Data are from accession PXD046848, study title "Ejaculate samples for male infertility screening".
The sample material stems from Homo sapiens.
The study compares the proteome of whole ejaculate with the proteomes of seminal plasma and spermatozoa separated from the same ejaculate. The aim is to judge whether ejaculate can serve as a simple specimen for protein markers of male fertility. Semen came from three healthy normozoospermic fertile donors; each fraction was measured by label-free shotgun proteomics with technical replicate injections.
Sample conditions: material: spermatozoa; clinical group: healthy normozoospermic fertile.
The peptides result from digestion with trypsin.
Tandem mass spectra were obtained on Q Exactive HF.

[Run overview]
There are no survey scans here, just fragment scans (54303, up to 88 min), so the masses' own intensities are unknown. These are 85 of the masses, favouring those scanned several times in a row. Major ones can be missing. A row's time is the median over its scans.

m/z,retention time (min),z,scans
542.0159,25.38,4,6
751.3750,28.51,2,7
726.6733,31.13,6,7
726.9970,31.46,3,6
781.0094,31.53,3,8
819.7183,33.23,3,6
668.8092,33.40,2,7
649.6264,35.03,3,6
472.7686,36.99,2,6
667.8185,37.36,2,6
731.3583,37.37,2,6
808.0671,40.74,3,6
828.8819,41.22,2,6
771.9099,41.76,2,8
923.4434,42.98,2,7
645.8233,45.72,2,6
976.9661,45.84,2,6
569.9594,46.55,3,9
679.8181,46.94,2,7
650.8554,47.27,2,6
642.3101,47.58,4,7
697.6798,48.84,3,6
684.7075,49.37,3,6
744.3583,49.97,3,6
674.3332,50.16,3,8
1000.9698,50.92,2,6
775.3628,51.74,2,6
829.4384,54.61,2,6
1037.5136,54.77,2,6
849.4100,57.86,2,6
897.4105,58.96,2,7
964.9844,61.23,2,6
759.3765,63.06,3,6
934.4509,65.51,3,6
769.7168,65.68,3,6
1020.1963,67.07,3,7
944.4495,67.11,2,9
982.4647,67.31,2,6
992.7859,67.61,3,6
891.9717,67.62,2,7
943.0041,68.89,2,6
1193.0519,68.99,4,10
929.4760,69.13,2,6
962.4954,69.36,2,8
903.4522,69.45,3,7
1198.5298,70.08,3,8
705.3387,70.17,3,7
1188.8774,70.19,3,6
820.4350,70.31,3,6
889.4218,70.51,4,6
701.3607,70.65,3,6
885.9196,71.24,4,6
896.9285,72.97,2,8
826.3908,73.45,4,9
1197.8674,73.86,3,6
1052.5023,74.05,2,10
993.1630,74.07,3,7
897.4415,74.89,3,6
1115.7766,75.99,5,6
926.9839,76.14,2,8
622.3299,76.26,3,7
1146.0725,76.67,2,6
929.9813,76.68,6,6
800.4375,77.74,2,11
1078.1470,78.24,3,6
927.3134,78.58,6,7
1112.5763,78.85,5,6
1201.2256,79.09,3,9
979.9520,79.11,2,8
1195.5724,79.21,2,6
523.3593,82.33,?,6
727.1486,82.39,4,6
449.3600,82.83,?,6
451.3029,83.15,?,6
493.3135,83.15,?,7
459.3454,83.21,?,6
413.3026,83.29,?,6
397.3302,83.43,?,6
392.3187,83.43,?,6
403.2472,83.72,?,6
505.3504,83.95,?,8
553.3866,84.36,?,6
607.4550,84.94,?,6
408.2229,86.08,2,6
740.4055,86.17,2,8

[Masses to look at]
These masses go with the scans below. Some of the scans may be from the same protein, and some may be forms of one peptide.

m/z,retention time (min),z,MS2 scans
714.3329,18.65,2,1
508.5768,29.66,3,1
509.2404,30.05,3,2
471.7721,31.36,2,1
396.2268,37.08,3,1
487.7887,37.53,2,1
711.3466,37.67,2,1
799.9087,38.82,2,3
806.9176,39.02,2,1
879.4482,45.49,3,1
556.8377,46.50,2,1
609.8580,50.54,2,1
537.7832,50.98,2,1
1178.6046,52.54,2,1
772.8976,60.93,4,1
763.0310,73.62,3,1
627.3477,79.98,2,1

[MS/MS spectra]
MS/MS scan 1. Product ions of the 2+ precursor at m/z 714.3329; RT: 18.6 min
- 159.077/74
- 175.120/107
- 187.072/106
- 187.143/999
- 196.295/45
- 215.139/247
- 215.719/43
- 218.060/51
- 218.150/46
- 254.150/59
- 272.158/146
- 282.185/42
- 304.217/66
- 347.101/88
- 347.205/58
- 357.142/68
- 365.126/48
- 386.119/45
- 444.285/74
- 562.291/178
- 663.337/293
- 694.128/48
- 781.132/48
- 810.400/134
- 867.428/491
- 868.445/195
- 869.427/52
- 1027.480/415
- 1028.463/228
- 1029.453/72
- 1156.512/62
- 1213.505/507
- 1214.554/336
Proposed peptide: TLGEC(+57.02)GFTSQTAR
Est. probability: 99%
Other possibilities: none found
Protein: Elongin-B (ELOB, Q15370)
Ion assignments:
- a2, 187.143
- y11, 1213.505
- y8, 867.428
- y9, 1027.480
- y6, 663.337
- b2, 215.139
- y5, 562.291
- b3, 272.158
- y7, 810.400
- y1, 175.120
- int(GE), 187.072
- int(GEC(+57.02)), 347.101
- int(GE-CO), 159.077
- y10, 1156.512
- b3-H2O, 254.150
- y3, 347.205
- int(C(+57.02)G), 218.060
- int(C(+57.02)GF), 365.126

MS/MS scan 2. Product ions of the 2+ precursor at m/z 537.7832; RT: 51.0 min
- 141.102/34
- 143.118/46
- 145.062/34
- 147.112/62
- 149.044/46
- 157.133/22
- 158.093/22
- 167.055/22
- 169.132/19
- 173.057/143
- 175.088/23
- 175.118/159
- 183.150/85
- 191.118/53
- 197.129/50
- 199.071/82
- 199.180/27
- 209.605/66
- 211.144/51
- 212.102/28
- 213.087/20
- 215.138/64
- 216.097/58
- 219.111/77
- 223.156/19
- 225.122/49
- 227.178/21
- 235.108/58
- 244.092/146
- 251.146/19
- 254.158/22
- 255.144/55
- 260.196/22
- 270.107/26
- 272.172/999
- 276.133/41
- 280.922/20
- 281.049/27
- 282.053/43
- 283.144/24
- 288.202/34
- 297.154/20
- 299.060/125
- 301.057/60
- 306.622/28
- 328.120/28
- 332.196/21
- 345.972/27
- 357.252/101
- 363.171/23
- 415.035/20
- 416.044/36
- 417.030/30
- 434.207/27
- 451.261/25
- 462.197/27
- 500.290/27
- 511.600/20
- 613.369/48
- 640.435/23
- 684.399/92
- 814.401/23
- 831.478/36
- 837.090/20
Proposed peptide: N(+0.98)GAFALLDPR
Est. probability: 98%
Other possibilities: none found
Protein: Protein SPMIP1 (SPMIP1, A0A1B0GUX0)
Ion assignments:
- y2, 272.172
- y1, 175.118
- b3, 244.092
- b2, 173.057
- y6, 684.399
- int(AF), 219.111
- a3, 216.097
- y2-NH3, 255.144
- int(AF-CO), 191.118
- y5, 613.369
- int(GAF), 276.133
- y7, 831.478
- a2, 145.062
- y4, 500.290
- int(LL-CO), 199.180
- b5, 462.197
- a5, 434.207
- y1-NH3, 158.093
- int(FAL), 332.196
- int(LL), 227.178
- int(DP), 213.087

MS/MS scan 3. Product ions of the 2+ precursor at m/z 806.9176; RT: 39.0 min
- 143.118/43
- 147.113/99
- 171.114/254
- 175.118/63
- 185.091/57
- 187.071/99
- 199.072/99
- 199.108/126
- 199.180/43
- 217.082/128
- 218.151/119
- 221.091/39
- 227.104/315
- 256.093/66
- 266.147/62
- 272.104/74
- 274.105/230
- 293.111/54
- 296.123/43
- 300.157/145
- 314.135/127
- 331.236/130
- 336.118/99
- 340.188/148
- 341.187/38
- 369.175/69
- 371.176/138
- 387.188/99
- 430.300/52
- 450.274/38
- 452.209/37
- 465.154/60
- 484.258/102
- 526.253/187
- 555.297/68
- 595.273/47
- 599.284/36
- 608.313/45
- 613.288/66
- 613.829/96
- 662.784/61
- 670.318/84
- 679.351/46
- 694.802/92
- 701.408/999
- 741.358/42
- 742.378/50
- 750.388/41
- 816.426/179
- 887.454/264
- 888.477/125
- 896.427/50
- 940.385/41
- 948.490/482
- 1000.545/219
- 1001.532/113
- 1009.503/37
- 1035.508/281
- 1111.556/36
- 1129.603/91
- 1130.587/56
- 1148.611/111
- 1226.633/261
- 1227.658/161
Proposed peptide: LGESPELADPC(+71.04)VLAK
Est. probability: 90%
Other possibilities: none found
Protein: Sperm acrosome developmental regulator (SPACDR, Q8IZ16)
Ion assignments:
- y6, 701.408
- int(PE), 227.104
- y8, 887.454
- y11, 1226.633
- b2, 171.114
- int(GES), 274.105
- y9, 1000.545
- int(PELAD), 526.253
- y7, 816.426
- int(PEL), 340.188
- b3, 300.157
- int(PC(+71.04)V), 371.176
- y3, 331.236
- int(ES), 217.082
- int(ESP), 314.135
- int(PE-CO), 199.108
- y2, 218.151
- int(PC(+71.04)VL), 484.258
- y1, 147.113
- int(ES-H2O), 199.072
- int(GE), 187.071
- b4, 387.188
- y11^2+, 613.829
- y10, 1129.603
- b4-H2O, 369.175
- int(PC(+71.04)VLA), 555.297
- int(GES-H2O), 256.093
- b6, 613.288
- int(SP), 185.091
- y4, 430.300
- b6-H2O, 595.273
- int(ESP-H2O), 296.123
- a2, 143.118
- y14-H2O^2+, 741.358
- y14^2+, 750.388
- b10, 1009.503

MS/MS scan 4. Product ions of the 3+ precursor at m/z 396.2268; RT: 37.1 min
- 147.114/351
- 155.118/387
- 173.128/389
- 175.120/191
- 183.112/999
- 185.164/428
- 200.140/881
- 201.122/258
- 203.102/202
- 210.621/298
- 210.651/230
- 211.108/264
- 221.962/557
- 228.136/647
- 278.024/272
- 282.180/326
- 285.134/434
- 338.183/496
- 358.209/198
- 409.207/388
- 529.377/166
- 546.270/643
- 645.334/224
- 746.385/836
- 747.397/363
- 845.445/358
Proposed peptide: LNLVTVHFDK via the M+1 peak
Est. probability: 99%
Other possibilities: none found
Protein: Coiled-coil domain-containing protein 63 (CCDC63, Q8NA47)
Ion assignments:
- int(VT-H2O), 183.112
- a2, 200.140
- y6, 746.385
- b2, 228.136
- y4, 546.270
- int(TVH), 338.183
- int(HF), 285.134
- int(VT-CO), 173.128
- y3, 409.207
- y7, 845.445
- y1, 147.114
- b2-NH3, 211.108
- int(VT), 201.122
- y5, 645.334

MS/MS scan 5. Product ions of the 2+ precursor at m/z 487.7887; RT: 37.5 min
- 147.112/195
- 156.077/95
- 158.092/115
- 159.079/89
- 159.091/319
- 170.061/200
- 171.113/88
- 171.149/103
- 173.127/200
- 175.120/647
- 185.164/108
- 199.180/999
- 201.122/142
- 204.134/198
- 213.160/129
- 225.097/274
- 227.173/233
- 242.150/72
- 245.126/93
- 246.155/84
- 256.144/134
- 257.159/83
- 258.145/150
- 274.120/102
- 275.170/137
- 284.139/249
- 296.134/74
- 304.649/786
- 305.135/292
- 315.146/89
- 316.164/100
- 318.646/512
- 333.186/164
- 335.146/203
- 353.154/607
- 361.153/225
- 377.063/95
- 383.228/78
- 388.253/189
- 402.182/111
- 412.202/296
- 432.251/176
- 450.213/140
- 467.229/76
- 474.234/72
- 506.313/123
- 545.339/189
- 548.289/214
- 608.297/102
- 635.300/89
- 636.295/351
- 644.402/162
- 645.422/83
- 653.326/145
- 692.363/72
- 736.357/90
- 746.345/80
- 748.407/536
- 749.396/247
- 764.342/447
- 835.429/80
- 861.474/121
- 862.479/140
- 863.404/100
Proposed peptide: LLSLC(+57.02)LQK
Est. probability: 99%
Other possibilities: none found
Protein: STE20/SPS1-related proline-alanine-rich protein kinase (STK39, Q9UEW8)
Ion assignments:
- a2, 199.180
- y6, 748.407
- b2, 227.173
- int(SLC(+57.02)), 361.153
- y4, 548.289
- y1, 147.112
- y3, 388.253
- y2-NH3, 258.145
- y2, 275.170
- y7, 861.474
- y2-H2O, 257.159
- int(LSLC(+57.02)), 474.234

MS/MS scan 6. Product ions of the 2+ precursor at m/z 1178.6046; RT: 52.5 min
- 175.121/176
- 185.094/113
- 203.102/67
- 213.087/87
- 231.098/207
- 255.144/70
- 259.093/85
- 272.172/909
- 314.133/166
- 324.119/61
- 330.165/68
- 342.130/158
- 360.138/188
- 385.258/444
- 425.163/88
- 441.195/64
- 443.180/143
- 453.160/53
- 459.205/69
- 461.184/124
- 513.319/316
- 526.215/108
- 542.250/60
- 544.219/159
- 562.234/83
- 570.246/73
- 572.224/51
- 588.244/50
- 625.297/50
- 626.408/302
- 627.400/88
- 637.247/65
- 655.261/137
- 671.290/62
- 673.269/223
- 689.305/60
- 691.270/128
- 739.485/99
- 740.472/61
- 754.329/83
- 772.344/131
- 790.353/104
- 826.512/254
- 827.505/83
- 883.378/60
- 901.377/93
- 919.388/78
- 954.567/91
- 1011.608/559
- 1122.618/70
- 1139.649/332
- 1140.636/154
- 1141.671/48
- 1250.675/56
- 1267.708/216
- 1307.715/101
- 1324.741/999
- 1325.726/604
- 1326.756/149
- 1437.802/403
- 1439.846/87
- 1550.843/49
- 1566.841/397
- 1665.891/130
Proposed peptide: TTEETEVELGQQGQSLLQLPR
Est. probability: 99%
Other possibilities: none found
Protein: Sperm acrosome developmental regulator (SPACDR, Q8IZ16)
Ion assignments:
- y12, 1324.741
- y2, 272.172
- y9, 1011.608
- y3, 385.258
- y13, 1437.802
- y14, 1566.841
- y10, 1139.649
- y4, 513.319
- y5, 626.408
- y7, 826.512
- b6-H2O, 673.269
- y11, 1267.708
- int(TE), 231.098
- int(TEE), 360.138
- y1, 175.121
- b3-H2O, 314.133
- b5-H2O, 544.219
- int(TEE-H2O), 342.130
- b4-H2O, 443.180
- b7-H2O, 772.344
- b6, 691.270
- b4, 461.184
- b2-H2O, 185.094
- b7, 790.353
- y12-NH3, 1307.715
- y6, 739.485
- b8-H2O, 901.377
- y8, 954.567
- int(TE-H2O), 213.087
- int(EE), 259.093
- b5, 562.234
- b8, 919.388
- y2-NH3, 255.144
- y10-NH3, 1122.618
- int(ETEV), 459.205
- int(TEV), 330.165
- b2, 203.102
- y11-NH3, 1250.675

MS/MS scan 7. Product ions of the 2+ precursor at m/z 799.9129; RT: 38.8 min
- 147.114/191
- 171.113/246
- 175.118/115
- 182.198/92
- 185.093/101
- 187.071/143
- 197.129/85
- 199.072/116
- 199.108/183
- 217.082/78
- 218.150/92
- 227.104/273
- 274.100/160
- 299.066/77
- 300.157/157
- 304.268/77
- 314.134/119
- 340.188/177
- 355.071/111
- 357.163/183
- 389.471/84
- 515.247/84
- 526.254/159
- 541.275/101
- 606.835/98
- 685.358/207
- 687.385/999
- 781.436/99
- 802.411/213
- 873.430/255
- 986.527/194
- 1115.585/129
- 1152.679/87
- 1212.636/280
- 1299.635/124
Compared with scan 3, this peptide measures about 14.01 Da lighter. Recurring here: scan 3's b2, b3, y1 and y2. Moved by the same mass: scan 3's y6 to 687.385, y7 to 802.411, y9 to 986.527, y10 to 1115.585, y11 to 1212.636.
Proposed peptide: LGESPELADPC(+57.02)VLAK
Est. probability: 99%
Other possibilities: none found
Protein: Sperm acrosome developmental regulator (SPACDR, Q8IZ16)
Ion assignments:
- y6, 687.385
- y11, 1212.636
- int(PE), 227.104
- b2, 171.113
- y7, 802.411
- y9, 986.527
- y1, 147.114
- int(PE-CO), 199.108
- int(PC(+57.02)V), 357.163
- int(PEL), 340.188
- int(PELAD), 526.254
- b3, 300.157
- int(GE), 187.071
- y10, 1115.585
- int(ESP), 314.134
- int(ES-H2O), 199.072
- int(SP), 185.093
- y2, 218.150
- int(ES), 217.082

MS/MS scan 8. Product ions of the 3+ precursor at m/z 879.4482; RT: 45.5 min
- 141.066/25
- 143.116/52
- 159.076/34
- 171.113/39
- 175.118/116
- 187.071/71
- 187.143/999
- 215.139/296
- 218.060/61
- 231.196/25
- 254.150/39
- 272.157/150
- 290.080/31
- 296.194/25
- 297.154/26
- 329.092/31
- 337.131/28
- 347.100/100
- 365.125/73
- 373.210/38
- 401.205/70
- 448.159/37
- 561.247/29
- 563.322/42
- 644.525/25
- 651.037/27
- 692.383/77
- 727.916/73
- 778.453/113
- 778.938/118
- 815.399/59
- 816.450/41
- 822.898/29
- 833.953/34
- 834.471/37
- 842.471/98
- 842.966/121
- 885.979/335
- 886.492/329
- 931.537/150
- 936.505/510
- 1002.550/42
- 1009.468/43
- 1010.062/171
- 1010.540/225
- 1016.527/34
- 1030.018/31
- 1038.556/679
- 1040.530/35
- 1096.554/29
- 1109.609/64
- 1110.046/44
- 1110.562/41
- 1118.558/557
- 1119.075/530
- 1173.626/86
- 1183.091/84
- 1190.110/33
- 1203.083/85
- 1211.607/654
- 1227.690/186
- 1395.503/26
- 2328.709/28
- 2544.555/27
Compared with scan 1, this peptide measures about 1208.67 Da heavier. Recurring here: scan 1's b2, b3 and y1.
Proposed peptide: TLGEC(+57.02)GFTSQTARPQAPATVGLAFR
Est. probability: 99%
Other possibilities: none found
Protein: Elongin-B (ELOB, Q15370)
Ion assignments:
- a2, 187.143
- y20^2+, 1038.556
- y23^2+, 1211.607
- y21^2+, 1118.558
- y18^2+, 936.505
- y17^2+, 885.979
- b2, 215.139
- y12, 1227.690
- y19^2+, 1010.062
- y9, 931.537
- b3, 272.157
- y16^2+ 13C, 842.966
- y1, 175.118
- y15^2+, 778.453
- int(GEC(+57.02)), 347.100
- y16^2+, 842.471
- y23-NH3^2+, 1203.083
- y22^2+, 1183.091
- y13^2+, 692.383
- y14^2+, 727.916
- int(C(+57.02)GF), 365.125
- int(GE), 187.071
- b4, 401.205
- int(C(+57.02)G), 218.060
- int(LG-CO), 143.116
- y21-NH3^2+, 1110.046
- y5, 563.322
- int(LG), 171.113
- b3-H2O, 254.150
- a4, 373.210
- y8, 834.471
- int(GE-CO), 159.076
- y16-NH3^2+, 833.953
- int(GEC(+57.02)-H2O), 329.092
- int(EC(+57.02)), 290.080
- int(PQA), 297.154

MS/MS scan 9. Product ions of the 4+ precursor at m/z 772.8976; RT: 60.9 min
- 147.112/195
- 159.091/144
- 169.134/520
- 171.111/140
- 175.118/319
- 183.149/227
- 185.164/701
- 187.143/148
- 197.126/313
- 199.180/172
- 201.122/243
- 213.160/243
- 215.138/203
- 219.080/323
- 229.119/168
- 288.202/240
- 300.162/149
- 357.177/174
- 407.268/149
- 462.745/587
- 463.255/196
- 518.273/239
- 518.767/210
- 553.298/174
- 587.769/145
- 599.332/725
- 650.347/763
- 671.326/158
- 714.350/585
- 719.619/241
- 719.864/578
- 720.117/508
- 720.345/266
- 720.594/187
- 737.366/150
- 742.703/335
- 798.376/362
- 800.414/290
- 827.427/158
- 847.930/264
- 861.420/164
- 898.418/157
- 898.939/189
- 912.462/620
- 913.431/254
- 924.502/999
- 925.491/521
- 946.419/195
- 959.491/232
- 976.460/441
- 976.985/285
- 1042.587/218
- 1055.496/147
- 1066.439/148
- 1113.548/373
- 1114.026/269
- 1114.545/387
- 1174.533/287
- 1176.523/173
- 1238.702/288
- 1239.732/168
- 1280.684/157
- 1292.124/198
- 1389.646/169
Proposed peptide: VIPPVLGADPFSDRLDDVEQPLDHSSLR via the M+1 peak
Est. probability: 30%
Other possibilities: VIPPVLGADPFSDRLDDVEQ(+0.98)PLDHSSLR (10%); something else (60%)
Protein: Coiled-coil domain-containing protein 63 (CCDC63, Q8NA47), if the peptide is right
Ion assignments (best match):
- y8, 924.502
- y5, 599.332
- a2, 185.164
- y8^2+, 462.745
- y6, 714.350
- y19^2+, 1113.548
- y19^3+, 742.703
- y1, 175.118
- b2, 213.160
- y2, 288.202
- y9-NH3^2+, 518.273
- int(PVLGAD), 553.298
- int(VEQ), 357.177
- y23^3+, 861.420
- y7, 827.427
- y11, 1280.684
- y5^2+, 300.162
- b4, 407.268

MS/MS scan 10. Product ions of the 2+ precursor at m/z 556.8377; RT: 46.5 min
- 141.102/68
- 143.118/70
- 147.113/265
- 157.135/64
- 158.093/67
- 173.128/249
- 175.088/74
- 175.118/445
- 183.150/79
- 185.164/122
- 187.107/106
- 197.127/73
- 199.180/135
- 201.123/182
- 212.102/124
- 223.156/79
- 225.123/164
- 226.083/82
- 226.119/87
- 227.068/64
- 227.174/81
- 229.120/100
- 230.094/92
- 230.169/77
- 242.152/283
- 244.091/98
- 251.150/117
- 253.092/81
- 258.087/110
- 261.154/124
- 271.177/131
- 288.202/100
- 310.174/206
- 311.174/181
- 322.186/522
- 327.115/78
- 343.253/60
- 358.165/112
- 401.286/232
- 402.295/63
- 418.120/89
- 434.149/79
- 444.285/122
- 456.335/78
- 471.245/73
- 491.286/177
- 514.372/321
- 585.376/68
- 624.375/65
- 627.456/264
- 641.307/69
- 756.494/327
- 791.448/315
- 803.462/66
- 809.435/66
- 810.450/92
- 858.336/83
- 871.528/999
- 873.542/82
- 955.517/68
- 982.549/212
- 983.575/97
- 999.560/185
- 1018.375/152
Proposed peptide: IQDEIILLR
Est. probability: 99%
Other possibilities: none found
Protein: Coiled-coil domain-containing protein 63 (CCDC63, Q8NA47)
Ion assignments:
- y7, 871.528
- y1, 175.118
- y6, 756.494
- y4, 514.372
- b2, 242.152
- y5, 627.456
- y3, 401.286
- y8-NH3, 982.549
- y8-H2O^2+, 491.286
- b2-NH3, 225.123
- y2-NH3, 271.177
- y2, 288.202
- int(DEII), 471.245
- y1-NH3, 158.093

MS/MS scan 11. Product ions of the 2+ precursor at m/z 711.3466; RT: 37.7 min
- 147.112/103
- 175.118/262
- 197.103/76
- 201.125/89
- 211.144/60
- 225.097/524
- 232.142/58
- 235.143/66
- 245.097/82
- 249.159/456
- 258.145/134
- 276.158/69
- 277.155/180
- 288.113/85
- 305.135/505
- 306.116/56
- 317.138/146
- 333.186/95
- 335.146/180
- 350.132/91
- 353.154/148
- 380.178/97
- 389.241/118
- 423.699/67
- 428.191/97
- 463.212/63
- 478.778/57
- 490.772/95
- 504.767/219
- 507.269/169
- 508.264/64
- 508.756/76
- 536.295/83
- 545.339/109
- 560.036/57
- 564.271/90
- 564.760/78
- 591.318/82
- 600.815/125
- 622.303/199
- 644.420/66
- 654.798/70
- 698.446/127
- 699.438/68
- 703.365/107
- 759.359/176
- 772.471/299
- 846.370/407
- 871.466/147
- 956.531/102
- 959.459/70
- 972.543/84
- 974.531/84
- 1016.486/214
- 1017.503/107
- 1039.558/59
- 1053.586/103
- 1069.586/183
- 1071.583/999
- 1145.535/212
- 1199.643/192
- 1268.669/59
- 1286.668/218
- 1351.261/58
Proposed peptide: LYEGISHDFQGR
Est. probability: 99%
Other possibilities: none found
Protein: Protein SPMIP1 (SPMIP1, A0A1B0GUX0)
Ion assignments:
- a2, 249.159
- y7, 846.370
- y1, 175.118
- y9, 1016.486
- y10, 1145.535
- y5, 622.303
- b2, 277.155
- y6, 759.359
- y4, 507.269
- int(GIS), 258.145
- y6^2+, 380.178
- int(YEG), 350.132
- y10-H2O^2+, 564.271
- y10-NH3^2+, 564.760
- y9^2+, 508.756
- y11^2+, 654.798
- y8, 959.459
- y7^2+, 423.699
- b4, 463.212
- y2, 232.142

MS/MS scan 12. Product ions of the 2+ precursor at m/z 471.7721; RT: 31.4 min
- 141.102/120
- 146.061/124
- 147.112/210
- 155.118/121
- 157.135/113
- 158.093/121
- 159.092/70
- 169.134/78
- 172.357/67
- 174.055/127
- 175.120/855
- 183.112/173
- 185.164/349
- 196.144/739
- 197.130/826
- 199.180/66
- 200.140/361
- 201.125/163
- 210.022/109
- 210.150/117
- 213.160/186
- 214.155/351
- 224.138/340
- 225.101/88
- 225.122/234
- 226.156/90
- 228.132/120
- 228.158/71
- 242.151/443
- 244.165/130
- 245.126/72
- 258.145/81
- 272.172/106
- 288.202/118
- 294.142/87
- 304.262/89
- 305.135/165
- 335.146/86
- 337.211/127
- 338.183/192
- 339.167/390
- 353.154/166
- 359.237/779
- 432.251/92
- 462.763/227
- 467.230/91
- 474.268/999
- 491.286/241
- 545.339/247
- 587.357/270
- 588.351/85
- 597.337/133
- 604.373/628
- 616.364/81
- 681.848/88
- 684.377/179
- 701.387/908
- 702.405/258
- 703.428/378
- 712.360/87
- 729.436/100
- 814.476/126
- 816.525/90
Proposed peptide: QLNIDALR
Est. probability: 99%
Other possibilities: none found
Protein: Protein SPMIP1 (SPMIP1, A0A1B0GUX0)
Ion assignments:
- y4, 474.268
- y6, 701.387
- y1, 175.120
- y3, 359.237
- b2, 242.151
- b3-NH3, 339.167
- int(LN-CO), 200.140
- a2, 214.155
- b2-H2O, 224.138
- y5, 587.357
- b2-NH3, 225.122
- prec-H2O^2+, 462.763
- b3-H2O, 338.183
- y6-NH3, 684.377
- y7, 814.476
- y1-NH3, 158.093
- int(LN), 228.132
- y2, 288.202

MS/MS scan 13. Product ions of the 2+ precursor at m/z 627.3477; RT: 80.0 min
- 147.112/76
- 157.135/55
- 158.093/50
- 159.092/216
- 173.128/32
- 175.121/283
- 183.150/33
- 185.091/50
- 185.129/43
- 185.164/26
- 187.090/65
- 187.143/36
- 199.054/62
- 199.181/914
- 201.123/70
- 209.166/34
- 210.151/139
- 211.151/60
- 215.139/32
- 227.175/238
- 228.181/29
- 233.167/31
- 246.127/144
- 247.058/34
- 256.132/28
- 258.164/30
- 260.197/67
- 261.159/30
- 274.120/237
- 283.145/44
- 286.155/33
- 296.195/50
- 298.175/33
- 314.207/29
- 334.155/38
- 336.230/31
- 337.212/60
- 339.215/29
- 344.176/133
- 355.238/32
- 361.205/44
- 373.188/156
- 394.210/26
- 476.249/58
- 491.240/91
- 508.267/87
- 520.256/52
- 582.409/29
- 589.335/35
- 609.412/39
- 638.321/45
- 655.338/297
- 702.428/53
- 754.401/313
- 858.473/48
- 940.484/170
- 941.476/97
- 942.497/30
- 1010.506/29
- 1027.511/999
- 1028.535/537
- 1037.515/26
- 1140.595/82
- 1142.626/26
Proposed peptide: IISWVFFWR
Est. probability: 99%
Other possibilities: none found
Protein: Sperm acrosome developmental regulator (SPACDR, Q8IZ16)
Ion assignments:
- y7, 1027.511
- a2, 199.181
- y5, 754.401
- y4, 655.338
- y1, 175.121
- b2, 227.175
- int(SW), 274.120
- immonium W, 159.092
- y6, 940.484
- int(SWV), 373.188
- y2-NH3, 344.176
- y3-NH3, 491.240
- y3, 508.267
- y8, 1140.595
- int(IS), 201.123
- int(SWVF), 520.256
- b3-H2O, 296.195
- y1-NH3, 158.093
- y2, 361.205
- int(FW), 334.155
- b2-H2O, 209.166
- int(WV), 286.155
- int(IS-CO), 173.128
- b3, 314.207
- int(VFF), 394.210

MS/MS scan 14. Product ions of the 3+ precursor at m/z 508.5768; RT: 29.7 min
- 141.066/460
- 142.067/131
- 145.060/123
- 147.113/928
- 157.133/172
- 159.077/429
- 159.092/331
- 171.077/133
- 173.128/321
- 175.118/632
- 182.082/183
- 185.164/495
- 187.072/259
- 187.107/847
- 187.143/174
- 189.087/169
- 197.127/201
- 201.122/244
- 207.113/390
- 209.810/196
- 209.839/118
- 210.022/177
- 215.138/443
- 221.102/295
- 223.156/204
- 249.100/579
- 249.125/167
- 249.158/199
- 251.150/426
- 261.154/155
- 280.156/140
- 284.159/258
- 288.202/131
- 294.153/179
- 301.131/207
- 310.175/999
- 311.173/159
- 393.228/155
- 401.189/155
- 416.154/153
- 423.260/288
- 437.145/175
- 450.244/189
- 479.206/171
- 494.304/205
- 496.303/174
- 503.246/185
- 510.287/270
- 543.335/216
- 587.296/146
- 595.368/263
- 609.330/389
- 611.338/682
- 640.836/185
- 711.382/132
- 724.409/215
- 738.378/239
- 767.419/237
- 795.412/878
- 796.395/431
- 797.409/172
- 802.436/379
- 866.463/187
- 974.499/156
Proposed peptide: GESFESYEVAHLR
Est. probability: 90%
Other possibilities: none found
Protein: Coiled-coil domain-containing protein 63 (CCDC63, Q8NA47)
Ion assignments:
- y1, 175.118
- a2, 159.077
- y5, 595.368
- b2, 187.072
- y6, 724.409
- y4, 496.303
- y8, 974.499
- y2, 288.202

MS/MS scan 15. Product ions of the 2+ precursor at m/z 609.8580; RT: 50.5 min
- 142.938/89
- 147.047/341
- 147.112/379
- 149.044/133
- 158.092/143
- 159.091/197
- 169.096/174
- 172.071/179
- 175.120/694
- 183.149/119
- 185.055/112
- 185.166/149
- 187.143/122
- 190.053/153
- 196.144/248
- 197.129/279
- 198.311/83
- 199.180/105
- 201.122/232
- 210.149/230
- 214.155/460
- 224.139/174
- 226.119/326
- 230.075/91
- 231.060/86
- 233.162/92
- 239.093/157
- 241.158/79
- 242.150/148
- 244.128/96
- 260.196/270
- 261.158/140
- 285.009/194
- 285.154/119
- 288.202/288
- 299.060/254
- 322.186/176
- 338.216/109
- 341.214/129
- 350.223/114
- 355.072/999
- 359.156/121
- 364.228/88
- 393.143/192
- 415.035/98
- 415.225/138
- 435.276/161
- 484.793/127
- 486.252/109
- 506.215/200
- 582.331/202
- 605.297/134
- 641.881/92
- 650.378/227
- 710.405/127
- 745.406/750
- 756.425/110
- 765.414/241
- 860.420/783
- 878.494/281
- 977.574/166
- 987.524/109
Proposed peptide: QLVLDNYILK
Est. probability: 99%
Other possibilities: none found
Protein: Coiled-coil domain-containing protein 63 (CCDC63, Q8NA47)
Ion assignments:
- a2, 214.155
- y1, 147.112
- y7, 878.494
- y2, 260.196
- y6, 765.414
- y5, 650.378
- b2-H2O, 224.139
- y8, 977.574
- b2, 242.150
- b3, 341.214

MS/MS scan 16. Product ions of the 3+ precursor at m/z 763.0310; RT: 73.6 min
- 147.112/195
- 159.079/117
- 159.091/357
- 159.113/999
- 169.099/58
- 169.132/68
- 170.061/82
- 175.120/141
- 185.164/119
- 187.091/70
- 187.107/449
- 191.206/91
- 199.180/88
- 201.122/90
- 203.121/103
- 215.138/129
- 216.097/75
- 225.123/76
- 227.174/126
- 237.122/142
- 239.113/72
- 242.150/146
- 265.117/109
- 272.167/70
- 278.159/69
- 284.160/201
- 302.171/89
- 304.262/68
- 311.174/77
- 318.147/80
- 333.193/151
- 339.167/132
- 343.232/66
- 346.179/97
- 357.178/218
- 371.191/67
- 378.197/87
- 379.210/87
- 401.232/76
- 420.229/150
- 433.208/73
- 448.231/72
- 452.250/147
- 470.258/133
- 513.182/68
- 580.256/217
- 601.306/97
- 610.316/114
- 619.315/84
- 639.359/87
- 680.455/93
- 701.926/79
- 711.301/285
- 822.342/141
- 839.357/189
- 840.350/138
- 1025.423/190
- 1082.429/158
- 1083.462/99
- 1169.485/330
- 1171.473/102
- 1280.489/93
Proposed peptide: SVSTLMVSALQSGWQMC(+57.02)SWK via the M+1 peak
Est. probability: 98%
Other possibilities: none found
Protein: Sperm acrosome developmental regulator (SPACDR, Q8IZ16)
Ion assignments:
- a2, 159.113
- b2, 187.107
- immonium W, 159.091
- y9, 1169.485
- y5, 711.301
- b4-H2O, 357.178
- y4, 580.256
- int(STL-H2O), 284.160
- y1, 147.112
- y7, 1025.423
- y6, 839.357
- y2, 333.193
- y3, 420.229
- int(LQ), 242.150
- y6-NH3, 822.342
- b5-H2O, 470.258
- int(TL), 215.138
- int(SA), 159.079
- b6-H2O, 601.306
- int(TLM), 346.179
- int(STL), 302.171
- b6, 619.315
- int(MVS), 318.147
- int(QS), 216.097
- b2-H2O, 169.099

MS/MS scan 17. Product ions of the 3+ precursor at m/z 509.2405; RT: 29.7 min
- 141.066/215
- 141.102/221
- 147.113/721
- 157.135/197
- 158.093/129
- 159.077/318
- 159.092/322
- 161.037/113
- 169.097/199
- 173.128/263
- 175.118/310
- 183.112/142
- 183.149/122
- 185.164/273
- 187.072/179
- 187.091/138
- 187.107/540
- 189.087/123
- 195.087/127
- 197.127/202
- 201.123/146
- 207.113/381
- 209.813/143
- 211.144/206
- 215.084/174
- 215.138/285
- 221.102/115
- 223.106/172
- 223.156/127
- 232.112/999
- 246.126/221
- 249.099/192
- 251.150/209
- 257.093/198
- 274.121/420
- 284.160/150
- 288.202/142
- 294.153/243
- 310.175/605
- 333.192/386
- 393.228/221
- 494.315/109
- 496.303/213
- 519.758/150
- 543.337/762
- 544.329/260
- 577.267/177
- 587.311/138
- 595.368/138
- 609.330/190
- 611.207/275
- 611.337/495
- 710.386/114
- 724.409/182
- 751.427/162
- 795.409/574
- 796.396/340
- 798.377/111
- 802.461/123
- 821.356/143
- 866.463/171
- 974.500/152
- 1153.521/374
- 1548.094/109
Proposed peptide: GESFESYEVAHLR via the M+2 peak
Est. probability: 85%
Other possibilities: something else (15%)
Protein: Coiled-coil domain-containing protein 63 (CCDC63, Q8NA47)
Ion assignments:
- a2, 159.077
- y1, 175.118
- y4, 496.303
- y6, 724.409
- b2, 187.072
- y8, 974.500
- y2, 288.202
- y5, 595.368
- y1-NH3, 158.093

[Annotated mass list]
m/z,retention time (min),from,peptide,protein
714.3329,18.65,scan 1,TLGEC(+57.02)GFTSQTAR,ELOB
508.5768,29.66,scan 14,GESFESYEVAHLR,CCDC63
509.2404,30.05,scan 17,GESFESYEVAHLR via the M+2 peak,CCDC63
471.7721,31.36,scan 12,QLNIDALR,SPMIP1
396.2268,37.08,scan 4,LNLVTVHFDK via the M+1 peak,CCDC63
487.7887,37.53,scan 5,LLSLC(+57.02)LQK,STK39
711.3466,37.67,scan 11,LYEGISHDFQGR,SPMIP1
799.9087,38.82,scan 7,LGESPELADPC(+57.02)VLAK,SPACDR
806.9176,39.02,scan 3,LGESPELADPC(+71.04)VLAK,SPACDR
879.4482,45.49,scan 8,TLGEC(+57.02)GFTSQTARPQAPATVGLAFR,ELOB
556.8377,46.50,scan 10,IQDEIILLR,CCDC63
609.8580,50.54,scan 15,QLVLDNYILK,CCDC63
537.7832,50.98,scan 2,N(+0.98)GAFALLDPR,SPMIP1
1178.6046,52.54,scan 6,TTEETEVELGQQGQSLLQLPR,SPACDR
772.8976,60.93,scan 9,VIPPVLGADPFSDRLDDVEQPLDHSSLR via the M+1 peak (only a guess),"CCDC63, if the peptide is right"
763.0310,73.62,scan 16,SVSTLMVSALQSGWQMC(+57.02)SWK via the M+1 peak,SPACDR
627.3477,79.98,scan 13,IISWVFFWR,SPACDR

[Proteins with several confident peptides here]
- Scans 1 and 8: 2 peptides of Elongin-B (ELOB, Q15370). These scans cover residues 56-80 of its 118 residues.
- Scans 2, 11 and 12: 3 peptides of Protein SPMIP1 (SPMIP1, A0A1B0GUX0). These scans cover residues 4-11, 99-110 and 163-172 of its 176 residues.
- Scans 3, 6, 7, 13 and 16: 4 peptides of Sperm acrosome developmental regulator (SPACDR, Q8IZ16). These scans cover residues 18-26, 70-105 and 110-129 of its 206 residues.
- Scans 4, 10, 14, 15 and 17: 4 peptides of Coiled-coil domain-containing protein 63 (CCDC63, Q8NA47). These scans cover residues 161-170, 297-309, 357-365 and 527-536 of its 563 residues. Scan 9 may belong here too.